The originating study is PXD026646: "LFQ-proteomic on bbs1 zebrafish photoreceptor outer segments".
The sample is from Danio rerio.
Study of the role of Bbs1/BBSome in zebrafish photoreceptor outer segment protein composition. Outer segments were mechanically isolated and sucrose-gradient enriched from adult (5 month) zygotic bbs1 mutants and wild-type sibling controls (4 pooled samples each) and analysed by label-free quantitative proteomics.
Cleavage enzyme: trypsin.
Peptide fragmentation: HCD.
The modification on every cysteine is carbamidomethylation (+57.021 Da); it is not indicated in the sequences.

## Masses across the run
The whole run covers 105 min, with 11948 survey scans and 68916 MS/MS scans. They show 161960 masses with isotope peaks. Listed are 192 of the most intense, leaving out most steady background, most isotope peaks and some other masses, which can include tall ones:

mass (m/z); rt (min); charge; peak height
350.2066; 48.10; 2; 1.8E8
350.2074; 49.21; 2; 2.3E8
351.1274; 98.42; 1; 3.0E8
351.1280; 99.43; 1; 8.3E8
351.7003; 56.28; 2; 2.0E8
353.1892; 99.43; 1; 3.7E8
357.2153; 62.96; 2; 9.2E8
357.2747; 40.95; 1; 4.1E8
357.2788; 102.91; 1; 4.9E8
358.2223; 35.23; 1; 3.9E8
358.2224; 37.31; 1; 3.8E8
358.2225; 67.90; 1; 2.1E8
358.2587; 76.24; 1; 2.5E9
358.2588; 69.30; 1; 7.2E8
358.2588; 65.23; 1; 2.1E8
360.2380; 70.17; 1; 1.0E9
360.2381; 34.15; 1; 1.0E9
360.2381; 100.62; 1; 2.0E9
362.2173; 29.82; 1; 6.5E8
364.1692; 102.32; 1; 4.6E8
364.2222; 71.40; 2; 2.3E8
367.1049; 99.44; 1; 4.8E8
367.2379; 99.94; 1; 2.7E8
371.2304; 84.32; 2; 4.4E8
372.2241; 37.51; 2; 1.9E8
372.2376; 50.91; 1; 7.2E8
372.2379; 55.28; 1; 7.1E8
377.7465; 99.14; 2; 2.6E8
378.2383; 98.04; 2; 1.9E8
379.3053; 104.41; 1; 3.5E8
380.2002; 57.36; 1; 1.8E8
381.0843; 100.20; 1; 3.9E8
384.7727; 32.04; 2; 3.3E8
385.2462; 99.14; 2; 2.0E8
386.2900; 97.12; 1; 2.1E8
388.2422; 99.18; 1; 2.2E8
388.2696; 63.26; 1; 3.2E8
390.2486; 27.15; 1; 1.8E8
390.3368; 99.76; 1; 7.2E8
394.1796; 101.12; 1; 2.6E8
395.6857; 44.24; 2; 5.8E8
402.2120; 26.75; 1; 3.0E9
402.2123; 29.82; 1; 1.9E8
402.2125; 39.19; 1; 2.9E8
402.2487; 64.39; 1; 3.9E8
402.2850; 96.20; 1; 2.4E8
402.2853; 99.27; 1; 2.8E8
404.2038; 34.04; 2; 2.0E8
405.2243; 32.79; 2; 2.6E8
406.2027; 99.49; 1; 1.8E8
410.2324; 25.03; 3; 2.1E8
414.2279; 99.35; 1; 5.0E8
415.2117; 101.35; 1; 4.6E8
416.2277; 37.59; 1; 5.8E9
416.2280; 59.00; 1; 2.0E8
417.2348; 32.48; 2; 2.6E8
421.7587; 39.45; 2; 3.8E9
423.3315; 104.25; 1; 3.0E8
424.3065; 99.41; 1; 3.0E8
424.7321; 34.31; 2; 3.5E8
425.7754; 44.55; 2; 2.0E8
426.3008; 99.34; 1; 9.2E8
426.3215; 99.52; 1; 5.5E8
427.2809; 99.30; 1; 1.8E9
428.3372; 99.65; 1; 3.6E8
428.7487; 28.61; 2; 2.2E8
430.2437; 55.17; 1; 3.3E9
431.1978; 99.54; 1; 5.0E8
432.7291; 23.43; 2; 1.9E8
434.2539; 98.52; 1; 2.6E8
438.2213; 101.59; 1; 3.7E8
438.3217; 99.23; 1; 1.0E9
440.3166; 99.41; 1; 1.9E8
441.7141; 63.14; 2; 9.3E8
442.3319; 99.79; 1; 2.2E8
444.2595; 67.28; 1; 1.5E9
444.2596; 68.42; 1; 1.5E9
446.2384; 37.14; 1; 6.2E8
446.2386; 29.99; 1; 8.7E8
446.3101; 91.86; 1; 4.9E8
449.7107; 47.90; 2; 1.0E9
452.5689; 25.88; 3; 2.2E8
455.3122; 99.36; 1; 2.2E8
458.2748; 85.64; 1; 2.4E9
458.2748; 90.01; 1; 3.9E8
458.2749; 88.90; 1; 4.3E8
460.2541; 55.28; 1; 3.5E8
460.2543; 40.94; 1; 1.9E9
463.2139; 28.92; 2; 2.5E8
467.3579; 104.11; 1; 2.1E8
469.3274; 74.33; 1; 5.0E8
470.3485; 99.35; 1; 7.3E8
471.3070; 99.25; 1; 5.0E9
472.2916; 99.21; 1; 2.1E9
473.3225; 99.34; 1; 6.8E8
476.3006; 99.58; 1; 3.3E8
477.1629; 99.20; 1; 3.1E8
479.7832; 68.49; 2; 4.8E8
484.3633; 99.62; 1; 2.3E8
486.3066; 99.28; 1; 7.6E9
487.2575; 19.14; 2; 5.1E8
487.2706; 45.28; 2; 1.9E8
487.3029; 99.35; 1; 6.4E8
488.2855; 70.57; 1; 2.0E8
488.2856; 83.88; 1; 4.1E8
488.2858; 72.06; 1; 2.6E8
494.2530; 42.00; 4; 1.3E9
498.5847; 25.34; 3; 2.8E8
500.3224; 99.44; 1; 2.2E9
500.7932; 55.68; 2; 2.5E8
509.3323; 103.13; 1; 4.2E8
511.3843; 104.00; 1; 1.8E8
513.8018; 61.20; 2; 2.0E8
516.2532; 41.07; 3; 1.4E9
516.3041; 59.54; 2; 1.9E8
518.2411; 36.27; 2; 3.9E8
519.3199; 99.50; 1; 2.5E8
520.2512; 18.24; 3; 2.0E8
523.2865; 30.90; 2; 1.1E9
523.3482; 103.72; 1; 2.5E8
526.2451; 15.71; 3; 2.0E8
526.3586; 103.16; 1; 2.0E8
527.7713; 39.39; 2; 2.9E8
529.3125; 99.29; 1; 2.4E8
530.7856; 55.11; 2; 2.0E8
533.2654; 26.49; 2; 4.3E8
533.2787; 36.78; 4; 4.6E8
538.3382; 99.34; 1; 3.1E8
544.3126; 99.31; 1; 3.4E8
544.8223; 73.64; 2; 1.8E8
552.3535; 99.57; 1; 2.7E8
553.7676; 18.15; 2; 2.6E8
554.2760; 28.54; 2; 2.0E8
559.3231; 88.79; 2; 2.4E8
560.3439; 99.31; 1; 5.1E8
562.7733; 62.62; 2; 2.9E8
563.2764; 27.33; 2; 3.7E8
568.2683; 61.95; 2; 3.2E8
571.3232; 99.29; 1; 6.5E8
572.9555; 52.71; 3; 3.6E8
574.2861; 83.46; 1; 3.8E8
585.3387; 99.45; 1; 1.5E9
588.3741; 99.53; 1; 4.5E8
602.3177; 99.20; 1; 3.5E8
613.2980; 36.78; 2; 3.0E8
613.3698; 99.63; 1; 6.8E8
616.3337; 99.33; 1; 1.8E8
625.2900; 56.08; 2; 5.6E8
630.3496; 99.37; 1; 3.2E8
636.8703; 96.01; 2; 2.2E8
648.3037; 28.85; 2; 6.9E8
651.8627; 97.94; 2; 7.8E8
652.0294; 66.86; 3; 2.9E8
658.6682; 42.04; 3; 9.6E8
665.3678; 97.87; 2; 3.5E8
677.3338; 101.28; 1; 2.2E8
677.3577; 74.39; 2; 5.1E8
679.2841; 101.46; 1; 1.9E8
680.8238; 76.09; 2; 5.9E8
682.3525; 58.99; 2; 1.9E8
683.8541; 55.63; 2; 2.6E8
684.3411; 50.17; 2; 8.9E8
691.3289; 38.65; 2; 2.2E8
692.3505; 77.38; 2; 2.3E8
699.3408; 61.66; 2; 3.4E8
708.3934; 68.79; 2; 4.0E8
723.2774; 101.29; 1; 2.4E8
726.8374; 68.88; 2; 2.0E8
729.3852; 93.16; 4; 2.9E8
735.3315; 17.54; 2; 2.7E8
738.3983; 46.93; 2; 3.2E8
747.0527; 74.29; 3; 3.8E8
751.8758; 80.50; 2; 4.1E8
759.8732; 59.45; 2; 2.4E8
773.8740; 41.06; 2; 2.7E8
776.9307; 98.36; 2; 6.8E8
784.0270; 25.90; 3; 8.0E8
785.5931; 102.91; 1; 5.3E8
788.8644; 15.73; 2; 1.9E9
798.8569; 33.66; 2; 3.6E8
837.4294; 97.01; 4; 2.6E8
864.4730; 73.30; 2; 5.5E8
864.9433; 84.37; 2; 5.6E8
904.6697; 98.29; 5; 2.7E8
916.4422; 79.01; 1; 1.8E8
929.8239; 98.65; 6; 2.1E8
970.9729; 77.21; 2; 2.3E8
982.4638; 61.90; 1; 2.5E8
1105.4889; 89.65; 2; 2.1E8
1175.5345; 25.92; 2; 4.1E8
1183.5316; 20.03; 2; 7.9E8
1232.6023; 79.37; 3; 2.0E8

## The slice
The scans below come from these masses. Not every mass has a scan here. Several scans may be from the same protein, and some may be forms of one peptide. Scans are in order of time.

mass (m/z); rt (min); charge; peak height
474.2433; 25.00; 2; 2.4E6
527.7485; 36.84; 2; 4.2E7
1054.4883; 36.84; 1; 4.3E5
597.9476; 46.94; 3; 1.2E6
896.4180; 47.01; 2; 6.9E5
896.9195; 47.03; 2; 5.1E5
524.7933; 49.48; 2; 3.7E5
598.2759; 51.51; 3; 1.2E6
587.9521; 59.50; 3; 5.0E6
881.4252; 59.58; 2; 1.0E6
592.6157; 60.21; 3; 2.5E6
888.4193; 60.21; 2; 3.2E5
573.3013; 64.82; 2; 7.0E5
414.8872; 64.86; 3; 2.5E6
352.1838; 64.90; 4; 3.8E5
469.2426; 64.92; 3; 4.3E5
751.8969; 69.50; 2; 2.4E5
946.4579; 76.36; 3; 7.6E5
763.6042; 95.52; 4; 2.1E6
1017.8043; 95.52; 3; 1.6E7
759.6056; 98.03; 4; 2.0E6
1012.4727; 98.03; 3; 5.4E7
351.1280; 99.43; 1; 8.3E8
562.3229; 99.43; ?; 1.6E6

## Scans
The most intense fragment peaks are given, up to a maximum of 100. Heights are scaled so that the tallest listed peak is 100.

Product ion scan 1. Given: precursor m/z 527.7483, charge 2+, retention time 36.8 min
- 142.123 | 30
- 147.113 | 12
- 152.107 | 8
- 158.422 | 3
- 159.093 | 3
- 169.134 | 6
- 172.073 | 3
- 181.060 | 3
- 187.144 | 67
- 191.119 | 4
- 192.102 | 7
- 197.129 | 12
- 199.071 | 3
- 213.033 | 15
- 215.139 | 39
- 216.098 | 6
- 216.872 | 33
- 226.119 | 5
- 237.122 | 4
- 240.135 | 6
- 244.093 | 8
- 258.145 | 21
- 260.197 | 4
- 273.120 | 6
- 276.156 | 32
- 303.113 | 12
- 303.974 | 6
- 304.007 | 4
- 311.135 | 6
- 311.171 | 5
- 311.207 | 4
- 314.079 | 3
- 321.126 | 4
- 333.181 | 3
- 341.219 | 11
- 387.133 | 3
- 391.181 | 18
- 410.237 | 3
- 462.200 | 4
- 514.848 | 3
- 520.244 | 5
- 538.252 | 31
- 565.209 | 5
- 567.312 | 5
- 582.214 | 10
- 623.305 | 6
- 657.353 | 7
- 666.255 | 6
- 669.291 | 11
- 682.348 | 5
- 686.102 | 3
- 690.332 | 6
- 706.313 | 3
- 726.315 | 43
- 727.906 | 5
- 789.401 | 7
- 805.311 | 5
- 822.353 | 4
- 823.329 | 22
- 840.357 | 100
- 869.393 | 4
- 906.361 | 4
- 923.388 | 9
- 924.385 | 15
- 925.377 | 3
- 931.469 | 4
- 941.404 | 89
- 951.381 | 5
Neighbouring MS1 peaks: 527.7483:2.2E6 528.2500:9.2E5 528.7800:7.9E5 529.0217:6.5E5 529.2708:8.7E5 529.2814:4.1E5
Ions assigned: 147.11 y1, 172.07 int(NG), 187.14 a2, 197.13 b2-H2O, 215.14 b2, 216.10 int(TN), 258.15 y2-H2O, 273.12 int(TNG), 276.16 y2, 303.11 int(NGM), 311.17 b3-H2O, 391.18 y3, 462.20 y8-H2O(2+), 520.24 y4-H2O, 538.25 y4, 669.29 y5, 726.32 y6, 822.35 y7-H2O, 823.33 y7-NH3, 840.36 y7, 923.39 y8-H2O, 924.39 y8-NH3, 941.40 y8
Candidates:
  ITNGMFDEK - confident, 99%
Protein: a variant or close relative of Creatine kinase S-type, mitochondrial (ckmt2a, A0A0R4IFJ7)

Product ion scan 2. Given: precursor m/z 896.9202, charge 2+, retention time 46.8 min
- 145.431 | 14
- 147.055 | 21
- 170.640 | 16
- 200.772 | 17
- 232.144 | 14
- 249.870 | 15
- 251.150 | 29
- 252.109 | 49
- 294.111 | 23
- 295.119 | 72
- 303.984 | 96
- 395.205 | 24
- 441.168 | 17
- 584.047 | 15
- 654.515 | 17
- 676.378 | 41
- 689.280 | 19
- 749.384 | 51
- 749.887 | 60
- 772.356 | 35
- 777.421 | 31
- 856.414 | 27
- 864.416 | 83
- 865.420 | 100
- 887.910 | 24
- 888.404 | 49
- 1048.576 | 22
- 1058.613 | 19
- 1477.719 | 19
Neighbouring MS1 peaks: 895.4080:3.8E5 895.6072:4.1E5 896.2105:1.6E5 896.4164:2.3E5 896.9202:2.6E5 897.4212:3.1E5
Ions assigned: 232.14 y2, 252.11 b2, 395.21 y3, 676.38 y6, 777.42 y7, 864.42 precursor-CH4SO(2+), 887.91 precursor-NH3(2+), 888.40 precursor-NH3(2+)+i, 1048.58 y10
Candidates:
  HNNCM[Oxidation]ASALTPAIYGR isolated at M+1 - fairly confident, 90%
Protein: a variant or close relative of Creatine kinase S-type, mitochondrial (ckmt2a, A0A0R4IFJ7)

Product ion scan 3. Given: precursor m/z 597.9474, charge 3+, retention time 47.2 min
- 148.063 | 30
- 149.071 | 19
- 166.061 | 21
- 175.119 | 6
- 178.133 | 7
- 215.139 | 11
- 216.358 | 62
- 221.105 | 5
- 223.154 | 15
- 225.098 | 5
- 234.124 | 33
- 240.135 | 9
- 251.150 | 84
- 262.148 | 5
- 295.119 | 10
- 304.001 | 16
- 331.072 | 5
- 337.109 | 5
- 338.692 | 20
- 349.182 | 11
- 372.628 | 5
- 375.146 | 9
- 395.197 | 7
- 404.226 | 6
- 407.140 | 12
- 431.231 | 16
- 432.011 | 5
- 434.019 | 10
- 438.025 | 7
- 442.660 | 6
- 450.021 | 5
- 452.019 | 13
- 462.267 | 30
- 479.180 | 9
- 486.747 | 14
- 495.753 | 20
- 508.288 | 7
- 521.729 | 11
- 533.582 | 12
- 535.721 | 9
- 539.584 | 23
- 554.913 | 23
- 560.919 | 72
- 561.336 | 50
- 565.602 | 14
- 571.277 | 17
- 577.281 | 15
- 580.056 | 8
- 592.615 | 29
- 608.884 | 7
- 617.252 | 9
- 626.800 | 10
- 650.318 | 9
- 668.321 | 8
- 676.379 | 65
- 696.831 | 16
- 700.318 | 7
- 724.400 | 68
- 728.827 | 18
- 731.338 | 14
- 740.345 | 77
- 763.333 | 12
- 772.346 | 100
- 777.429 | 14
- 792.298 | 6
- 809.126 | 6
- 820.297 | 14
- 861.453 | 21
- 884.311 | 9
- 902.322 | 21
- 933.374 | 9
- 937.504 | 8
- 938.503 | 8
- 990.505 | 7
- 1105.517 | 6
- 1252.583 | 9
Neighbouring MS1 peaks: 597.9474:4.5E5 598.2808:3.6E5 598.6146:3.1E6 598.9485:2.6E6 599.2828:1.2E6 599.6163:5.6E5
Ions assigned: 175.12 y1, 337.11 b5(2+), 338.69 y6(2+), 372.63 b6(2+), 395.20 y3, 407.14 b7-H2O(2+), 442.66 b8-H2O(2+), 508.29 y4, 676.38 y6, 772.35 b14-NH3(2+), 777.43 y7, 884.31 b8-H2O, 902.32 b8
Candidates:
  HNNCM[Oxidation]ASALTPAIYGR - confident, 99%
Protein: a variant or close relative of Creatine kinase S-type, mitochondrial (ckmt2a, A0A0R4IFJ7)
Another precursor seems to contribute: LHSGM[Oxidation]FDEHYVLSSR (3+), giving 251.15 b2, 262.15 y2, 349.18 y3, 462.27 y4, 561.34 y5, 724.40 y6, 861.45 y7, 933.37 b8

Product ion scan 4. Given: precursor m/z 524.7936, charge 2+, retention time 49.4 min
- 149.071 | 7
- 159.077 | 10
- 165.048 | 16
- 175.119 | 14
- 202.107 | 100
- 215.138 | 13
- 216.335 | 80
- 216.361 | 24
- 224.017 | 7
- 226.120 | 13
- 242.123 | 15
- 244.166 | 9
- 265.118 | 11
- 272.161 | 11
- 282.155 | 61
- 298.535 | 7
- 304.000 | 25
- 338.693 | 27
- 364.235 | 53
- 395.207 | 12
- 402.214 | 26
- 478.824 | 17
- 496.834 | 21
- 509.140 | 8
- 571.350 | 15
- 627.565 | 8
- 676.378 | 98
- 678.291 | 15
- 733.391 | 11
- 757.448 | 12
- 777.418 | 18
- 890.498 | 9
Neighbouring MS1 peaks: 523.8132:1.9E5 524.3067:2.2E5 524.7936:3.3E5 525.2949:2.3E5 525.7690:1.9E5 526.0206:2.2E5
Against scan 3, this peptide measures about 743.25 Da lighter. Recurring here: scan 3's y1, y3, y6, y6(2+) and y7. Moved by the same mass: scan 3's b8 to 159.08 (b2 here).
Ions assigned: 159.08 b2, 175.12 y1, 244.17 a3, 272.16 b3, 338.69 y6(2+), 395.21 y3, 676.38 y6, 777.42 y7, 890.50 y8
Candidates:
  SALTPAIYGR - confident, 99%
Protein: a variant or close relative of Creatine kinase S-type, mitochondrial (ckmt2a, A0A0R4IFJ7)

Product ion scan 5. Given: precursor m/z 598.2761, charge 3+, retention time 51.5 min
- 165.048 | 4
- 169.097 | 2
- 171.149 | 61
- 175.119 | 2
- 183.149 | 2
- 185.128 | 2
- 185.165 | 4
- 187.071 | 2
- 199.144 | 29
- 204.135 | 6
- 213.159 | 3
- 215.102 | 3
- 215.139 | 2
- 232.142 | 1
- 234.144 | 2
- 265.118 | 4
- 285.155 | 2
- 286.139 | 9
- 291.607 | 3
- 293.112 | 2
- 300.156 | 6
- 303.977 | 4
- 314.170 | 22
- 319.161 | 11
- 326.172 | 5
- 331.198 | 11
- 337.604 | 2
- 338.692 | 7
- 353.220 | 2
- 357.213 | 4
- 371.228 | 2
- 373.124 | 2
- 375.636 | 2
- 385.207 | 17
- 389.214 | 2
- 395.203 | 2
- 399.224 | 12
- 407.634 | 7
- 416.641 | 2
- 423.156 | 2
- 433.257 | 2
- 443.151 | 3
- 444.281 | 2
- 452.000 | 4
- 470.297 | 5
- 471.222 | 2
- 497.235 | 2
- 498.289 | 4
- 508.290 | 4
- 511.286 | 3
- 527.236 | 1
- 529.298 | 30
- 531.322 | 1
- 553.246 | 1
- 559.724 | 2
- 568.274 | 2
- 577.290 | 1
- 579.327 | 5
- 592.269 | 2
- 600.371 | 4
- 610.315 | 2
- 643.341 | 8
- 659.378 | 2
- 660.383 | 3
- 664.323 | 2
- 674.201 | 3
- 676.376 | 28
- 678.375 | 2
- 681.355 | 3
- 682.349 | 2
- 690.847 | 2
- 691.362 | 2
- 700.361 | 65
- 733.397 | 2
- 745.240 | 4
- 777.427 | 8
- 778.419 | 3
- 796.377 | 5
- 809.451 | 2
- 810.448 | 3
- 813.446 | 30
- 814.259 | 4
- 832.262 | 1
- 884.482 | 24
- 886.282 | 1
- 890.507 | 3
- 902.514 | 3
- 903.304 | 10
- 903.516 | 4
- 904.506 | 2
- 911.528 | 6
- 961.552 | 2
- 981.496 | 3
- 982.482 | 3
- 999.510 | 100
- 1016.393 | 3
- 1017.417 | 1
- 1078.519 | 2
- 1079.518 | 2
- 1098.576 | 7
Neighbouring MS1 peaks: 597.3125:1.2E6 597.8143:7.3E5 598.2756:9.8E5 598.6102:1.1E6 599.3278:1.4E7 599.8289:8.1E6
Against scan 3, the neutral mass is about 0.99 Da heavier. Shared peaks include that scan's y1, y3, y4, y6, y6(2+) and y7. Moved by the same mass, divided by the ion's charge: that scan's b5(2+) to 337.60, b6(2+) to 373.12, b8 to 903.30.
Ions assigned: 175.12 y1, 232.14 y2, 337.60 b5(2+), 338.69 y6(2+), 373.12 b6(2+), 389.21 y7(2+), 395.20 y3, 407.63 b7-H2O(2+), 416.64 b7(2+), 443.15 b8-H2O(2+), 508.29 y4, 579.33 y5, 592.27 precursor-H2O(3+), 674.20 b5, 676.38 y6, 745.24 b6, 777.43 y7, 814.26 b7-H2O, 832.26 b7, 886.28 b8-NH3, 890.51 y8, 903.30 b8, 961.55 y9, 1016.39 b9
Candidates:
  HN[Deamidated]NCM[Oxidation]ASALTPAIYGR - tentative, 60%
  HNN[Deamidated]CM[Oxidation]ASALTPAIYGR - doubtful, 35%
Same sequence; the site is what is uncertain.
Protein: a variant or close relative of Creatine kinase S-type, mitochondrial (ckmt2a, A0A0R4IFJ7)

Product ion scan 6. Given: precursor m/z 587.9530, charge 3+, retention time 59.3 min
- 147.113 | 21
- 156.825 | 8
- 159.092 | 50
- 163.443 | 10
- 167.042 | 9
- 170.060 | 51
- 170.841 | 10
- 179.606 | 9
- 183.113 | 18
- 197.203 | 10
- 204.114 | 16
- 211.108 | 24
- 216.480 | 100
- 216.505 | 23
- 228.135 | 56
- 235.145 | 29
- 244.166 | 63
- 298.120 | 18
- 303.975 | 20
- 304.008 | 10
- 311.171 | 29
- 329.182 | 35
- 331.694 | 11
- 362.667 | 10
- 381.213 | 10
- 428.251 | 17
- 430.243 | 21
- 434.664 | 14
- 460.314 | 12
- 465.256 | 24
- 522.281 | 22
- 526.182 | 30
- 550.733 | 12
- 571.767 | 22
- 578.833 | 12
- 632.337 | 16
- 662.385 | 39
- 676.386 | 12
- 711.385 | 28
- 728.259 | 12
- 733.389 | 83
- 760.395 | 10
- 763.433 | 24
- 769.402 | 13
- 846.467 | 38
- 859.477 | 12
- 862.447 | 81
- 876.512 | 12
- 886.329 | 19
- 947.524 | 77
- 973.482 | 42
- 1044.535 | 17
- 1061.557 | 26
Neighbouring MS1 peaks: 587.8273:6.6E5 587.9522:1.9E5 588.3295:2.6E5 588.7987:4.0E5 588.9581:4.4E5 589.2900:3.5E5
Ions assigned: 147.11 y1, 331.69 y6(2+), 381.21 y3, 434.66 b8-H2O(2+), 526.18 b4, 550.73 b10(2+), 662.39 y6, 728.26 b6, 763.43 y7, 876.51 y8, 886.33 b8
Candidates:
  HNNCMASALTPAIYAK - fairly confident, 90%
Protein: Creatine kinase S-type, mitochondrial (ckmt2a, A0A0R4IFJ7)
Another precursor seems to contribute: INTLTTTWPK (2+), giving 228.14 b2, 244.17 y2, 329.18 b3, 430.24 y3, 632.34 y5, 733.39 y6, 846.47 y7, 947.52 y8, 1061.56 y9

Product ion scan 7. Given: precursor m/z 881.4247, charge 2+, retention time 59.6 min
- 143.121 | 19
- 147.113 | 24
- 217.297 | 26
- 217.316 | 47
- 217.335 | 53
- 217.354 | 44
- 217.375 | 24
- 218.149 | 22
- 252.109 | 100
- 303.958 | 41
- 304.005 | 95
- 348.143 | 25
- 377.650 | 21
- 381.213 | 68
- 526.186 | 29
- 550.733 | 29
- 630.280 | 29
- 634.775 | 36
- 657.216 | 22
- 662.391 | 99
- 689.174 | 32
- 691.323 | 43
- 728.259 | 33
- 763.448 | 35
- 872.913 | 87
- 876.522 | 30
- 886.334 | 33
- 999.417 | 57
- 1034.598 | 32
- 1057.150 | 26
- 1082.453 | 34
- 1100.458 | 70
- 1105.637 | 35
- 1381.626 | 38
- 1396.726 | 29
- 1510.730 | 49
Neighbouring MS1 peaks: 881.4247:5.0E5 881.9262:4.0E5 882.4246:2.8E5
The same neutral mass as scan 6, in a different charge state and at about the same time. Recurring here: that scan's b6, b8, b10(2+), y1, y3, y6, y7 and y8.
Ions assigned: 147.11 y1, 218.15 y2, 252.11 b2, 348.14 b3-H2O, 381.21 y3, 526.19 b4, 550.73 b10(2+), 634.78 b12(2+), 657.22 b5, 662.39 y6, 691.32 b13(2+), 728.26 b6, 763.45 y7, 872.91 precursor-NH3(2+), 876.52 y8, 886.33 b8, 999.42 b9, 1034.60 y10, 1082.45 b10-H2O, 1100.46 b10, 1105.64 y11, 1381.63 b13, 1510.73 y14
Candidates:
  HNNCMASALTPAIYAK - confident, 99%
Protein: Creatine kinase S-type, mitochondrial (ckmt2a, A0A0R4IFJ7)

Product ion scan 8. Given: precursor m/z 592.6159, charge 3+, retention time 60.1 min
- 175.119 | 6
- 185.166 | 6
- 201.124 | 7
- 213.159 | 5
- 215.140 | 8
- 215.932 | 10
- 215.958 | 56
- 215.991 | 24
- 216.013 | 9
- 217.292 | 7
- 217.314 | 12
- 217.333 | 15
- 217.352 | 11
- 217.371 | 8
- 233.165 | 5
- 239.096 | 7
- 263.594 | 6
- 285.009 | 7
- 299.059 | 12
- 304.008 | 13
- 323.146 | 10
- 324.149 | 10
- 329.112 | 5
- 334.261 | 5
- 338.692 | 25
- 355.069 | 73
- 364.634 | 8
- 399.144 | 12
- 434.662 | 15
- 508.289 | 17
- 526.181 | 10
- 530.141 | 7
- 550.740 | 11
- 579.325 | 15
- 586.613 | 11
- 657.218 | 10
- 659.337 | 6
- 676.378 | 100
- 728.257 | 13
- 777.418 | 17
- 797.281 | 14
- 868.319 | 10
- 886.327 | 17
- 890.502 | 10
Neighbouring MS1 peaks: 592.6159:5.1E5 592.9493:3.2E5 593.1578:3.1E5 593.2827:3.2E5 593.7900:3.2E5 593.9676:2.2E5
Compared with scan 3, the neutral mass is about 15.99 Da lighter. Recurring here: that scan's y1, y4, y6, y6(2+) and y7. Moved by the same mass, divided by the ion's charge: that scan's b5(2+) to 329.11, b6(2+) to 364.63, b8 to 886.33.
Ions assigned: 175.12 y1, 215.14 int(LT), 263.59 b4(2+), 329.11 b5(2+), 338.69 y6(2+), 364.63 b6(2+), 399.14 b7-H2O(2+), 434.66 b8-H2O(2+), 508.29 y4, 526.18 b4, 550.74 b10(2+), 579.33 y5, 586.61 precursor-H2O(3+), 657.22 b5, 676.38 y6, 728.26 b6, 777.42 y7, 797.28 b7-H2O, 868.32 b8-H2O, 886.33 b8, 890.50 y8
Candidates:
  HNNCMASALTPAIYGR - confident, 99%
Protein: a variant or close relative of Creatine kinase S-type, mitochondrial (ckmt2a, A0A0R4IFJ7)

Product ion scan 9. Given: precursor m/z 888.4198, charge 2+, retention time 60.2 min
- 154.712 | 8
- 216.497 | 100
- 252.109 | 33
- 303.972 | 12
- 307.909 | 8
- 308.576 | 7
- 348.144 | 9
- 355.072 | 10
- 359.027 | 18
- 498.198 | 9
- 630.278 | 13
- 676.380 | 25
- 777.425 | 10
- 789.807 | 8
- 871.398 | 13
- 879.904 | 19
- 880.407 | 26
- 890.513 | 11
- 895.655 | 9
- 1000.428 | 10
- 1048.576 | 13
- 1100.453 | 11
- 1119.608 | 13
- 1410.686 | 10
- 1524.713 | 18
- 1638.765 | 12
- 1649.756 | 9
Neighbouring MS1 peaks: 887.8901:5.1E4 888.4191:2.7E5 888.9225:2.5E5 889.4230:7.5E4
The same neutral mass as scan 8, in a different charge state and at about the same time. Recurring here: scan 8's y6, y7 and y8.
Ions assigned: 252.11 b2, 348.14 b3-H2O, 676.38 y6, 777.43 y7, 879.90 precursor-NH3(2+), 880.41 precursor-NH3(2+)+i, 890.51 y8, 1048.58 y10, 1100.45 b10, 1119.61 y11, 1410.69 y13, 1524.71 y14, 1638.77 y15
Candidates:
  HNNCMASALTPAIYGR - confident, 99%
Protein: a variant or close relative of Creatine kinase S-type, mitochondrial (ckmt2a, A0A0R4IFJ7)

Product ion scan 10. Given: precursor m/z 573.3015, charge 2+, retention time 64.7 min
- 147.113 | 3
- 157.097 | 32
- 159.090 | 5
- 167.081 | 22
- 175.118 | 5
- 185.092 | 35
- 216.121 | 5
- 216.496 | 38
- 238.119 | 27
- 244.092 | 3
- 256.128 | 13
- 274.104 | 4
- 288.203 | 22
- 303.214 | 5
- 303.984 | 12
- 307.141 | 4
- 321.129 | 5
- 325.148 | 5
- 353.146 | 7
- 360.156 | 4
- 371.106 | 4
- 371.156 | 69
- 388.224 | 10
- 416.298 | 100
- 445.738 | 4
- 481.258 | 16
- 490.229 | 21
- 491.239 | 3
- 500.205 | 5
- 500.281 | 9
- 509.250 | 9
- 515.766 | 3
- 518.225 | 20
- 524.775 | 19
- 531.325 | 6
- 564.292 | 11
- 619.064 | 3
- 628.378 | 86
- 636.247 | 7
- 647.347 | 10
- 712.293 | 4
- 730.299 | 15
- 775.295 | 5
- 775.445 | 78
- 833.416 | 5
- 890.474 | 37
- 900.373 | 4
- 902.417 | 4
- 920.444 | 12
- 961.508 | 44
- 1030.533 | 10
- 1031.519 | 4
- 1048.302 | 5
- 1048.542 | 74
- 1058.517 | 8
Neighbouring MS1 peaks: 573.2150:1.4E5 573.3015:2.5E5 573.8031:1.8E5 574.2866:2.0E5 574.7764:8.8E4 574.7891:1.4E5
Ions assigned: 147.11 y1, 157.10 a2, 167.08 b2-H2O, 185.09 b2, 238.12 b3-H2O, 256.13 b3, 274.10 int(SAD), 303.21 y2, 353.15 b4-H2O, 360.16 int(DFP), 371.16 b4, 388.22 y6(2+), 416.30 y3, 445.74 y7(2+), 481.26 y8(2+), 490.23 a5, 491.24 b9-H2O(2+), 515.77 y9-H2O(2+), 518.23 b5, 524.78 y9(2+), 531.33 y4, 564.29 precursor-H2O(2+), 628.38 y5, 712.29 b7-H2O, 730.30 b7, 775.45 y6, 890.47 y7, 961.51 y8, 1030.53 y9-H2O, 1031.52 y9-NH3, 1048.54 y9
Candidates:
  PSADFPDLRK - confident, 99%
Protein: Creatine kinase S-type, mitochondrial (ckmt2a, A0A0R4IFJ7)

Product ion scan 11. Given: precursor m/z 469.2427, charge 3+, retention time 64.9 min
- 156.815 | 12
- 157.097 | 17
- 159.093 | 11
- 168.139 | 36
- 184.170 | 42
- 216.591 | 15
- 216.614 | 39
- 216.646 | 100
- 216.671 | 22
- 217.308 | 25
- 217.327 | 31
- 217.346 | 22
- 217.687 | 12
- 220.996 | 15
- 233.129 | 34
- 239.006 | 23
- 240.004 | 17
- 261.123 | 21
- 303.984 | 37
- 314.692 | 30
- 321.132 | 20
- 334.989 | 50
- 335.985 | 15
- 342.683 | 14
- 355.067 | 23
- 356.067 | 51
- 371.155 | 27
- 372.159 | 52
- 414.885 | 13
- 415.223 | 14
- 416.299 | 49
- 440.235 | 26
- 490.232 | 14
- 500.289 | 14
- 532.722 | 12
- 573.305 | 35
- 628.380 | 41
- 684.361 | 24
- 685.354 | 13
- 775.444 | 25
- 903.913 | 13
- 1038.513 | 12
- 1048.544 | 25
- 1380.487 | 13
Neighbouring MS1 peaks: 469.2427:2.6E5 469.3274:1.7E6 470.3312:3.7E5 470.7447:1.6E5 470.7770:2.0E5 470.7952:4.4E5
Against scan 10, the neutral mass is about 260.12 Da heavier. Recurring here: that scan's y3, y5, y6 and y9.
Ions assigned: 233.13 a2, 261.12 b2, 314.69 y5(2+), 371.16 int(PSAD), 414.89 y11(3+), 415.22 y11(3+)+i, 416.30 y3, 573.31 y10(2+), 628.38 y5, 775.44 y6, 1048.54 y9
Candidates:
  YPPSADFPDLRK - fairly confident, 85%
Protein: Creatine kinase S-type, mitochondrial (ckmt2a, A0A0R4IFJ7)

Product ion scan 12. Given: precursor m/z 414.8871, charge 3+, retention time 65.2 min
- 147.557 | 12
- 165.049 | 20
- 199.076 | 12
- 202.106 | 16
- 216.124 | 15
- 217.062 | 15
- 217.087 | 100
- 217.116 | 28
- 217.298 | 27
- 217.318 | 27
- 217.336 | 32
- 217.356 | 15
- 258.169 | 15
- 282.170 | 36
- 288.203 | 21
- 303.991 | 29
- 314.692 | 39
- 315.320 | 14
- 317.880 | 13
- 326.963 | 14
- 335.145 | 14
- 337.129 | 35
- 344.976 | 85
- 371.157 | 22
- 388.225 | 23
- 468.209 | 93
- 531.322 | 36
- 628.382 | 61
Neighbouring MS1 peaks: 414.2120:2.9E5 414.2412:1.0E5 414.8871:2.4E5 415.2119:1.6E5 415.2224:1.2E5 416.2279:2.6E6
Against scan 10, the neutral mass is about 97.05 Da heavier. Shared peaks include scan 10's y4, y5 and y6(2+). Shifted by that mass: that scan's b4 to 468.21 (b5 here).
Ions assigned: 314.69 y5(2+), 371.16 int(PSAD), 388.23 y6(2+), 468.21 b5, 531.32 y4, 628.38 y5
Candidates:
  PPSADFPDLRK - tentative, 60%
Protein: Creatine kinase S-type, mitochondrial (ckmt2a, A0A0R4IFJ7), if the peptide is right

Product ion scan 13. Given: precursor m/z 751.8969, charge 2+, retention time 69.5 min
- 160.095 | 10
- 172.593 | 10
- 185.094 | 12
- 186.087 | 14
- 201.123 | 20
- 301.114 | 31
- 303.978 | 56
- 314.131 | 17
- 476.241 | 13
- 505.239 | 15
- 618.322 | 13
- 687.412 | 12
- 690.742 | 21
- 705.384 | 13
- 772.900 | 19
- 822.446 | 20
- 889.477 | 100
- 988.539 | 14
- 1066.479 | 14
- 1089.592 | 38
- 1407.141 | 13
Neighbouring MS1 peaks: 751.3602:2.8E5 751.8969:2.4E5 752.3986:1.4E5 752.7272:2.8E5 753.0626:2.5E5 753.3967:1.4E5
Ions assigned: 186.09 b2, 201.12 int(TV), 301.11 b3, 889.48 y8, 988.54 y9, 1089.59 y10
Candidates:
  GQDITVPSPVSQFK - fairly confident, 90%
Protein: a variant or close relative of Creatine kinase S-type, mitochondrial (ckmt2a, A0A0R4IFJ7)

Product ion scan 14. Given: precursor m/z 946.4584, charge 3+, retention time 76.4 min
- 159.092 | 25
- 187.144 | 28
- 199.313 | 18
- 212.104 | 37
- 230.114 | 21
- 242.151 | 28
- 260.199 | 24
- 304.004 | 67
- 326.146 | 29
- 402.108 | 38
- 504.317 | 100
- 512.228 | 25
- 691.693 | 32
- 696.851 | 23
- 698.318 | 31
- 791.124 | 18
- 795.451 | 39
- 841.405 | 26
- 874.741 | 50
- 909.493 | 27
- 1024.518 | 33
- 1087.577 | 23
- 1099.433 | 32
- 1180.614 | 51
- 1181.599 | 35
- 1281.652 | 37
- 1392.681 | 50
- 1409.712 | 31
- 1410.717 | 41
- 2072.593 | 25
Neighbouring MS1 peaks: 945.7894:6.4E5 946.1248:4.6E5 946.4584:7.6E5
Ions assigned: 159.09 Imm-W, 187.14 a2, 212.10 int(PN), 230.11 int(QT), 242.15 int(IQ), 260.20 y2, 326.15 int(PNN), 504.32 y4, 512.23 int(PNNW), 696.85 y13-NH3(2+), 795.45 y7, 909.49 y8, 1024.52 y9, 1180.61 y11, 1281.65 y12, 1392.68 y13-NH3, 1409.71 y13, 1410.72 y13+i
Candidates:
  LTPNNWSVDQCIQTGVDNPGHPFIK - fairly confident, 90%
Protein: a variant or close relative of Creatine kinase S-type, mitochondrial (ckmt2a, A0A0R4IFJ7)

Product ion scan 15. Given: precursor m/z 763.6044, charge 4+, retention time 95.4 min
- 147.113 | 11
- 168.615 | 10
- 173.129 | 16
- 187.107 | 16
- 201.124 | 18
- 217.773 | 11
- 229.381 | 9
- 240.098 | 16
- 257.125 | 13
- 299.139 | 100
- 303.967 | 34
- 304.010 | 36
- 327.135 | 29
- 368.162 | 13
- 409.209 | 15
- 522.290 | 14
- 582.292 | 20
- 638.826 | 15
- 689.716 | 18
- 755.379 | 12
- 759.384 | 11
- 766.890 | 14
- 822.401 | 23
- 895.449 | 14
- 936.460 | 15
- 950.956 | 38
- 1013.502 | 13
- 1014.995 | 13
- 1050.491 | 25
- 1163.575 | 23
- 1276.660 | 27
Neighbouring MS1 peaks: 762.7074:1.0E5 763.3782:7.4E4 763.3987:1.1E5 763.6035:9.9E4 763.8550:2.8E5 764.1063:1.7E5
Ions assigned: 147.11 y1, 173.13 int(SL-CO), 201.12 int(SL), 257.13 int(QQ), 299.14 a2, 327.14 b2, 409.21 y3, 522.29 y4, 582.29 y9(2+), 766.89 y12(2+), 822.40 y13-NH3(2+), 895.45 y14(2+), 950.96 y15-NH3(2+), 1015.00 y16-H2O(2+), 1050.49 y8, 1163.58 y9, 1276.66 y10
Candidates:
  YYSLTEM[Oxidation]TEQEQQQLIDEHFLFDK - fairly confident, 90%
Protein: a variant or close relative of Creatine kinase S-type, mitochondrial (ckmt2a, A0A0R4IFJ7)

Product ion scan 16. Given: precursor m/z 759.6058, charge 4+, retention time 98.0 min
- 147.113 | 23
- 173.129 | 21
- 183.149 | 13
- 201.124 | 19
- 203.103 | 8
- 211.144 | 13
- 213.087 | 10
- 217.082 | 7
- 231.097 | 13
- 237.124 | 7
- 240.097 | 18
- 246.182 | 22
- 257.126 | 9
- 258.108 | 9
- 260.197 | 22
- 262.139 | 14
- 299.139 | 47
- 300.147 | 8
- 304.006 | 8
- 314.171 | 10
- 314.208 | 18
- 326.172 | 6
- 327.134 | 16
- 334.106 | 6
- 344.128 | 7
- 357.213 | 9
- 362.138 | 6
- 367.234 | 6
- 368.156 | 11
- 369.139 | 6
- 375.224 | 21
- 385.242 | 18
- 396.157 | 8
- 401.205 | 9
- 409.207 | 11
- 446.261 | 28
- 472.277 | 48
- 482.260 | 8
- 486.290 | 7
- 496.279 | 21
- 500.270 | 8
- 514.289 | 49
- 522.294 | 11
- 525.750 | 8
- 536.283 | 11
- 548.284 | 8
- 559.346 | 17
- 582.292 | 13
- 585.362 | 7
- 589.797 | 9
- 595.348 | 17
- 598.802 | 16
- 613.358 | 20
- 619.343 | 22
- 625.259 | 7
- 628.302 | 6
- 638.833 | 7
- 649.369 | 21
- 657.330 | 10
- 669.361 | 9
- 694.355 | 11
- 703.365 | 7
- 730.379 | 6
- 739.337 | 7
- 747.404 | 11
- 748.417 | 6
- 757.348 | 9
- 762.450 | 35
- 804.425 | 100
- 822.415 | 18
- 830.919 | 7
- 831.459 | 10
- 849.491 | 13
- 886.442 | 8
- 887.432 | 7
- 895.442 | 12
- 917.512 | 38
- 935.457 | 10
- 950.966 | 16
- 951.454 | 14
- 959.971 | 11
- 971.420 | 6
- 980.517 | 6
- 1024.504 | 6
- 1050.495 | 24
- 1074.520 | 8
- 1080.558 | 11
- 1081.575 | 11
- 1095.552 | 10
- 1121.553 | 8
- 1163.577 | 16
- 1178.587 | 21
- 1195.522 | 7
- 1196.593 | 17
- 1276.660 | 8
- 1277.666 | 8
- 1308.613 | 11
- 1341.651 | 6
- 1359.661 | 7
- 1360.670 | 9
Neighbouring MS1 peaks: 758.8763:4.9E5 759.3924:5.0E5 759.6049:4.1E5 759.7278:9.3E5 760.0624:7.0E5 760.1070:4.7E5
Against scan 15, this peptide measures about 15.99 Da lighter. The peaks in common include scan 15's y1, y3, y4, y8, y9, y9(2+), y10 and y14(2+).
Ions assigned: 147.11 y1, 262.14 y2, 299.14 a2, 327.13 b2, 344.13 int(TEM-H2O), 362.14 int(TEM), 396.16 b3-H2O, 409.21 y3, 522.29 y4, 525.75 y8(2+), 582.29 y9(2+), 628.30 b5, 638.83 y10(2+), 669.36 y5, 694.36 y11-NH3(2+), 739.34 b6-H2O, 757.35 b6, 822.42 y13-NH3(2+), 830.92 y13(2+), 886.44 y14-H2O(2+), 895.44 y14(2+), 935.46 y7, 950.97 y15-NH3(2+), 971.42 b8-H2O, 1050.50 y8, 1074.52 y17(2+), 1163.58 y9, 1276.66 y10, 1277.67 y10+i
Candidates:
  YYSLTEMTEQEQQQLIDEHFLFDK - confident, 99%
Protein: a variant or close relative of Creatine kinase S-type, mitochondrial (ckmt2a, A0A0R4IFJ7)

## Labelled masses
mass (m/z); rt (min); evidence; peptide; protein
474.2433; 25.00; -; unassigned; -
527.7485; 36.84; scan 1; ITNGMFDEK; a variant or close relative of ckmt2a
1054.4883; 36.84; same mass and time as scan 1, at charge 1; ITNGMFDEK; a variant or close relative of ckmt2a
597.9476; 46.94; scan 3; HNNCM[Oxidation]ASALTPAIYGR; a variant or close relative of ckmt2a
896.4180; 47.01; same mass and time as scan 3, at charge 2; HNNCM[Oxidation]ASALTPAIYGR; a variant or close relative of ckmt2a
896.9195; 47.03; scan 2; HNNCM[Oxidation]ASALTPAIYGR isolated at M+1; a variant or close relative of ckmt2a
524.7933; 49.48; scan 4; SALTPAIYGR; a variant or close relative of ckmt2a
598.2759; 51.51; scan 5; HN[Deamidated]NCM[Oxidation]ASALTPAIYGR (site uncertain); a variant or close relative of ckmt2a
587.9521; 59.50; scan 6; HNNCMASALTPAIYAK; ckmt2a
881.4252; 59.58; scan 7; HNNCMASALTPAIYAK; ckmt2a
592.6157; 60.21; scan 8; HNNCMASALTPAIYGR; a variant or close relative of ckmt2a
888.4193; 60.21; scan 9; HNNCMASALTPAIYGR; a variant or close relative of ckmt2a
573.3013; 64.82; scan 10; PSADFPDLRK; ckmt2a
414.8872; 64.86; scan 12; PPSADFPDLRK (uncertain); ckmt2a, if the peptide is right
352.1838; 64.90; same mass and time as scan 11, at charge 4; YPPSADFPDLRK; ckmt2a
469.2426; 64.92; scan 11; YPPSADFPDLRK; ckmt2a
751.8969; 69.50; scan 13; GQDITVPSPVSQFK; a variant or close relative of ckmt2a
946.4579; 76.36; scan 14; LTPNNWSVDQCIQTGVDNPGHPFIK; a variant or close relative of ckmt2a
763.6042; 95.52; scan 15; YYSLTEM[Oxidation]TEQEQQQLIDEHFLFDK; a variant or close relative of ckmt2a
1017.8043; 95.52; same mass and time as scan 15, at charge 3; YYSLTEM[Oxidation]TEQEQQQLIDEHFLFDK; a variant or close relative of ckmt2a
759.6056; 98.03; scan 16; YYSLTEMTEQEQQQLIDEHFLFDK; a variant or close relative of ckmt2a
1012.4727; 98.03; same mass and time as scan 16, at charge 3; YYSLTEMTEQEQQQLIDEHFLFDK; a variant or close relative of ckmt2a
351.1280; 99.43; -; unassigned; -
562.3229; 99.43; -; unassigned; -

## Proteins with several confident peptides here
- Scans 1, 2, 3, 4, 5, 6, 7, 8, 9, 10, 11, 13, 14, 15 and 16: 9 peptides of Creatine kinase S-type, mitochondrial (ckmt2a, A0A0R4IFJ7) or of its close relatives. Scan 12 may belong here too.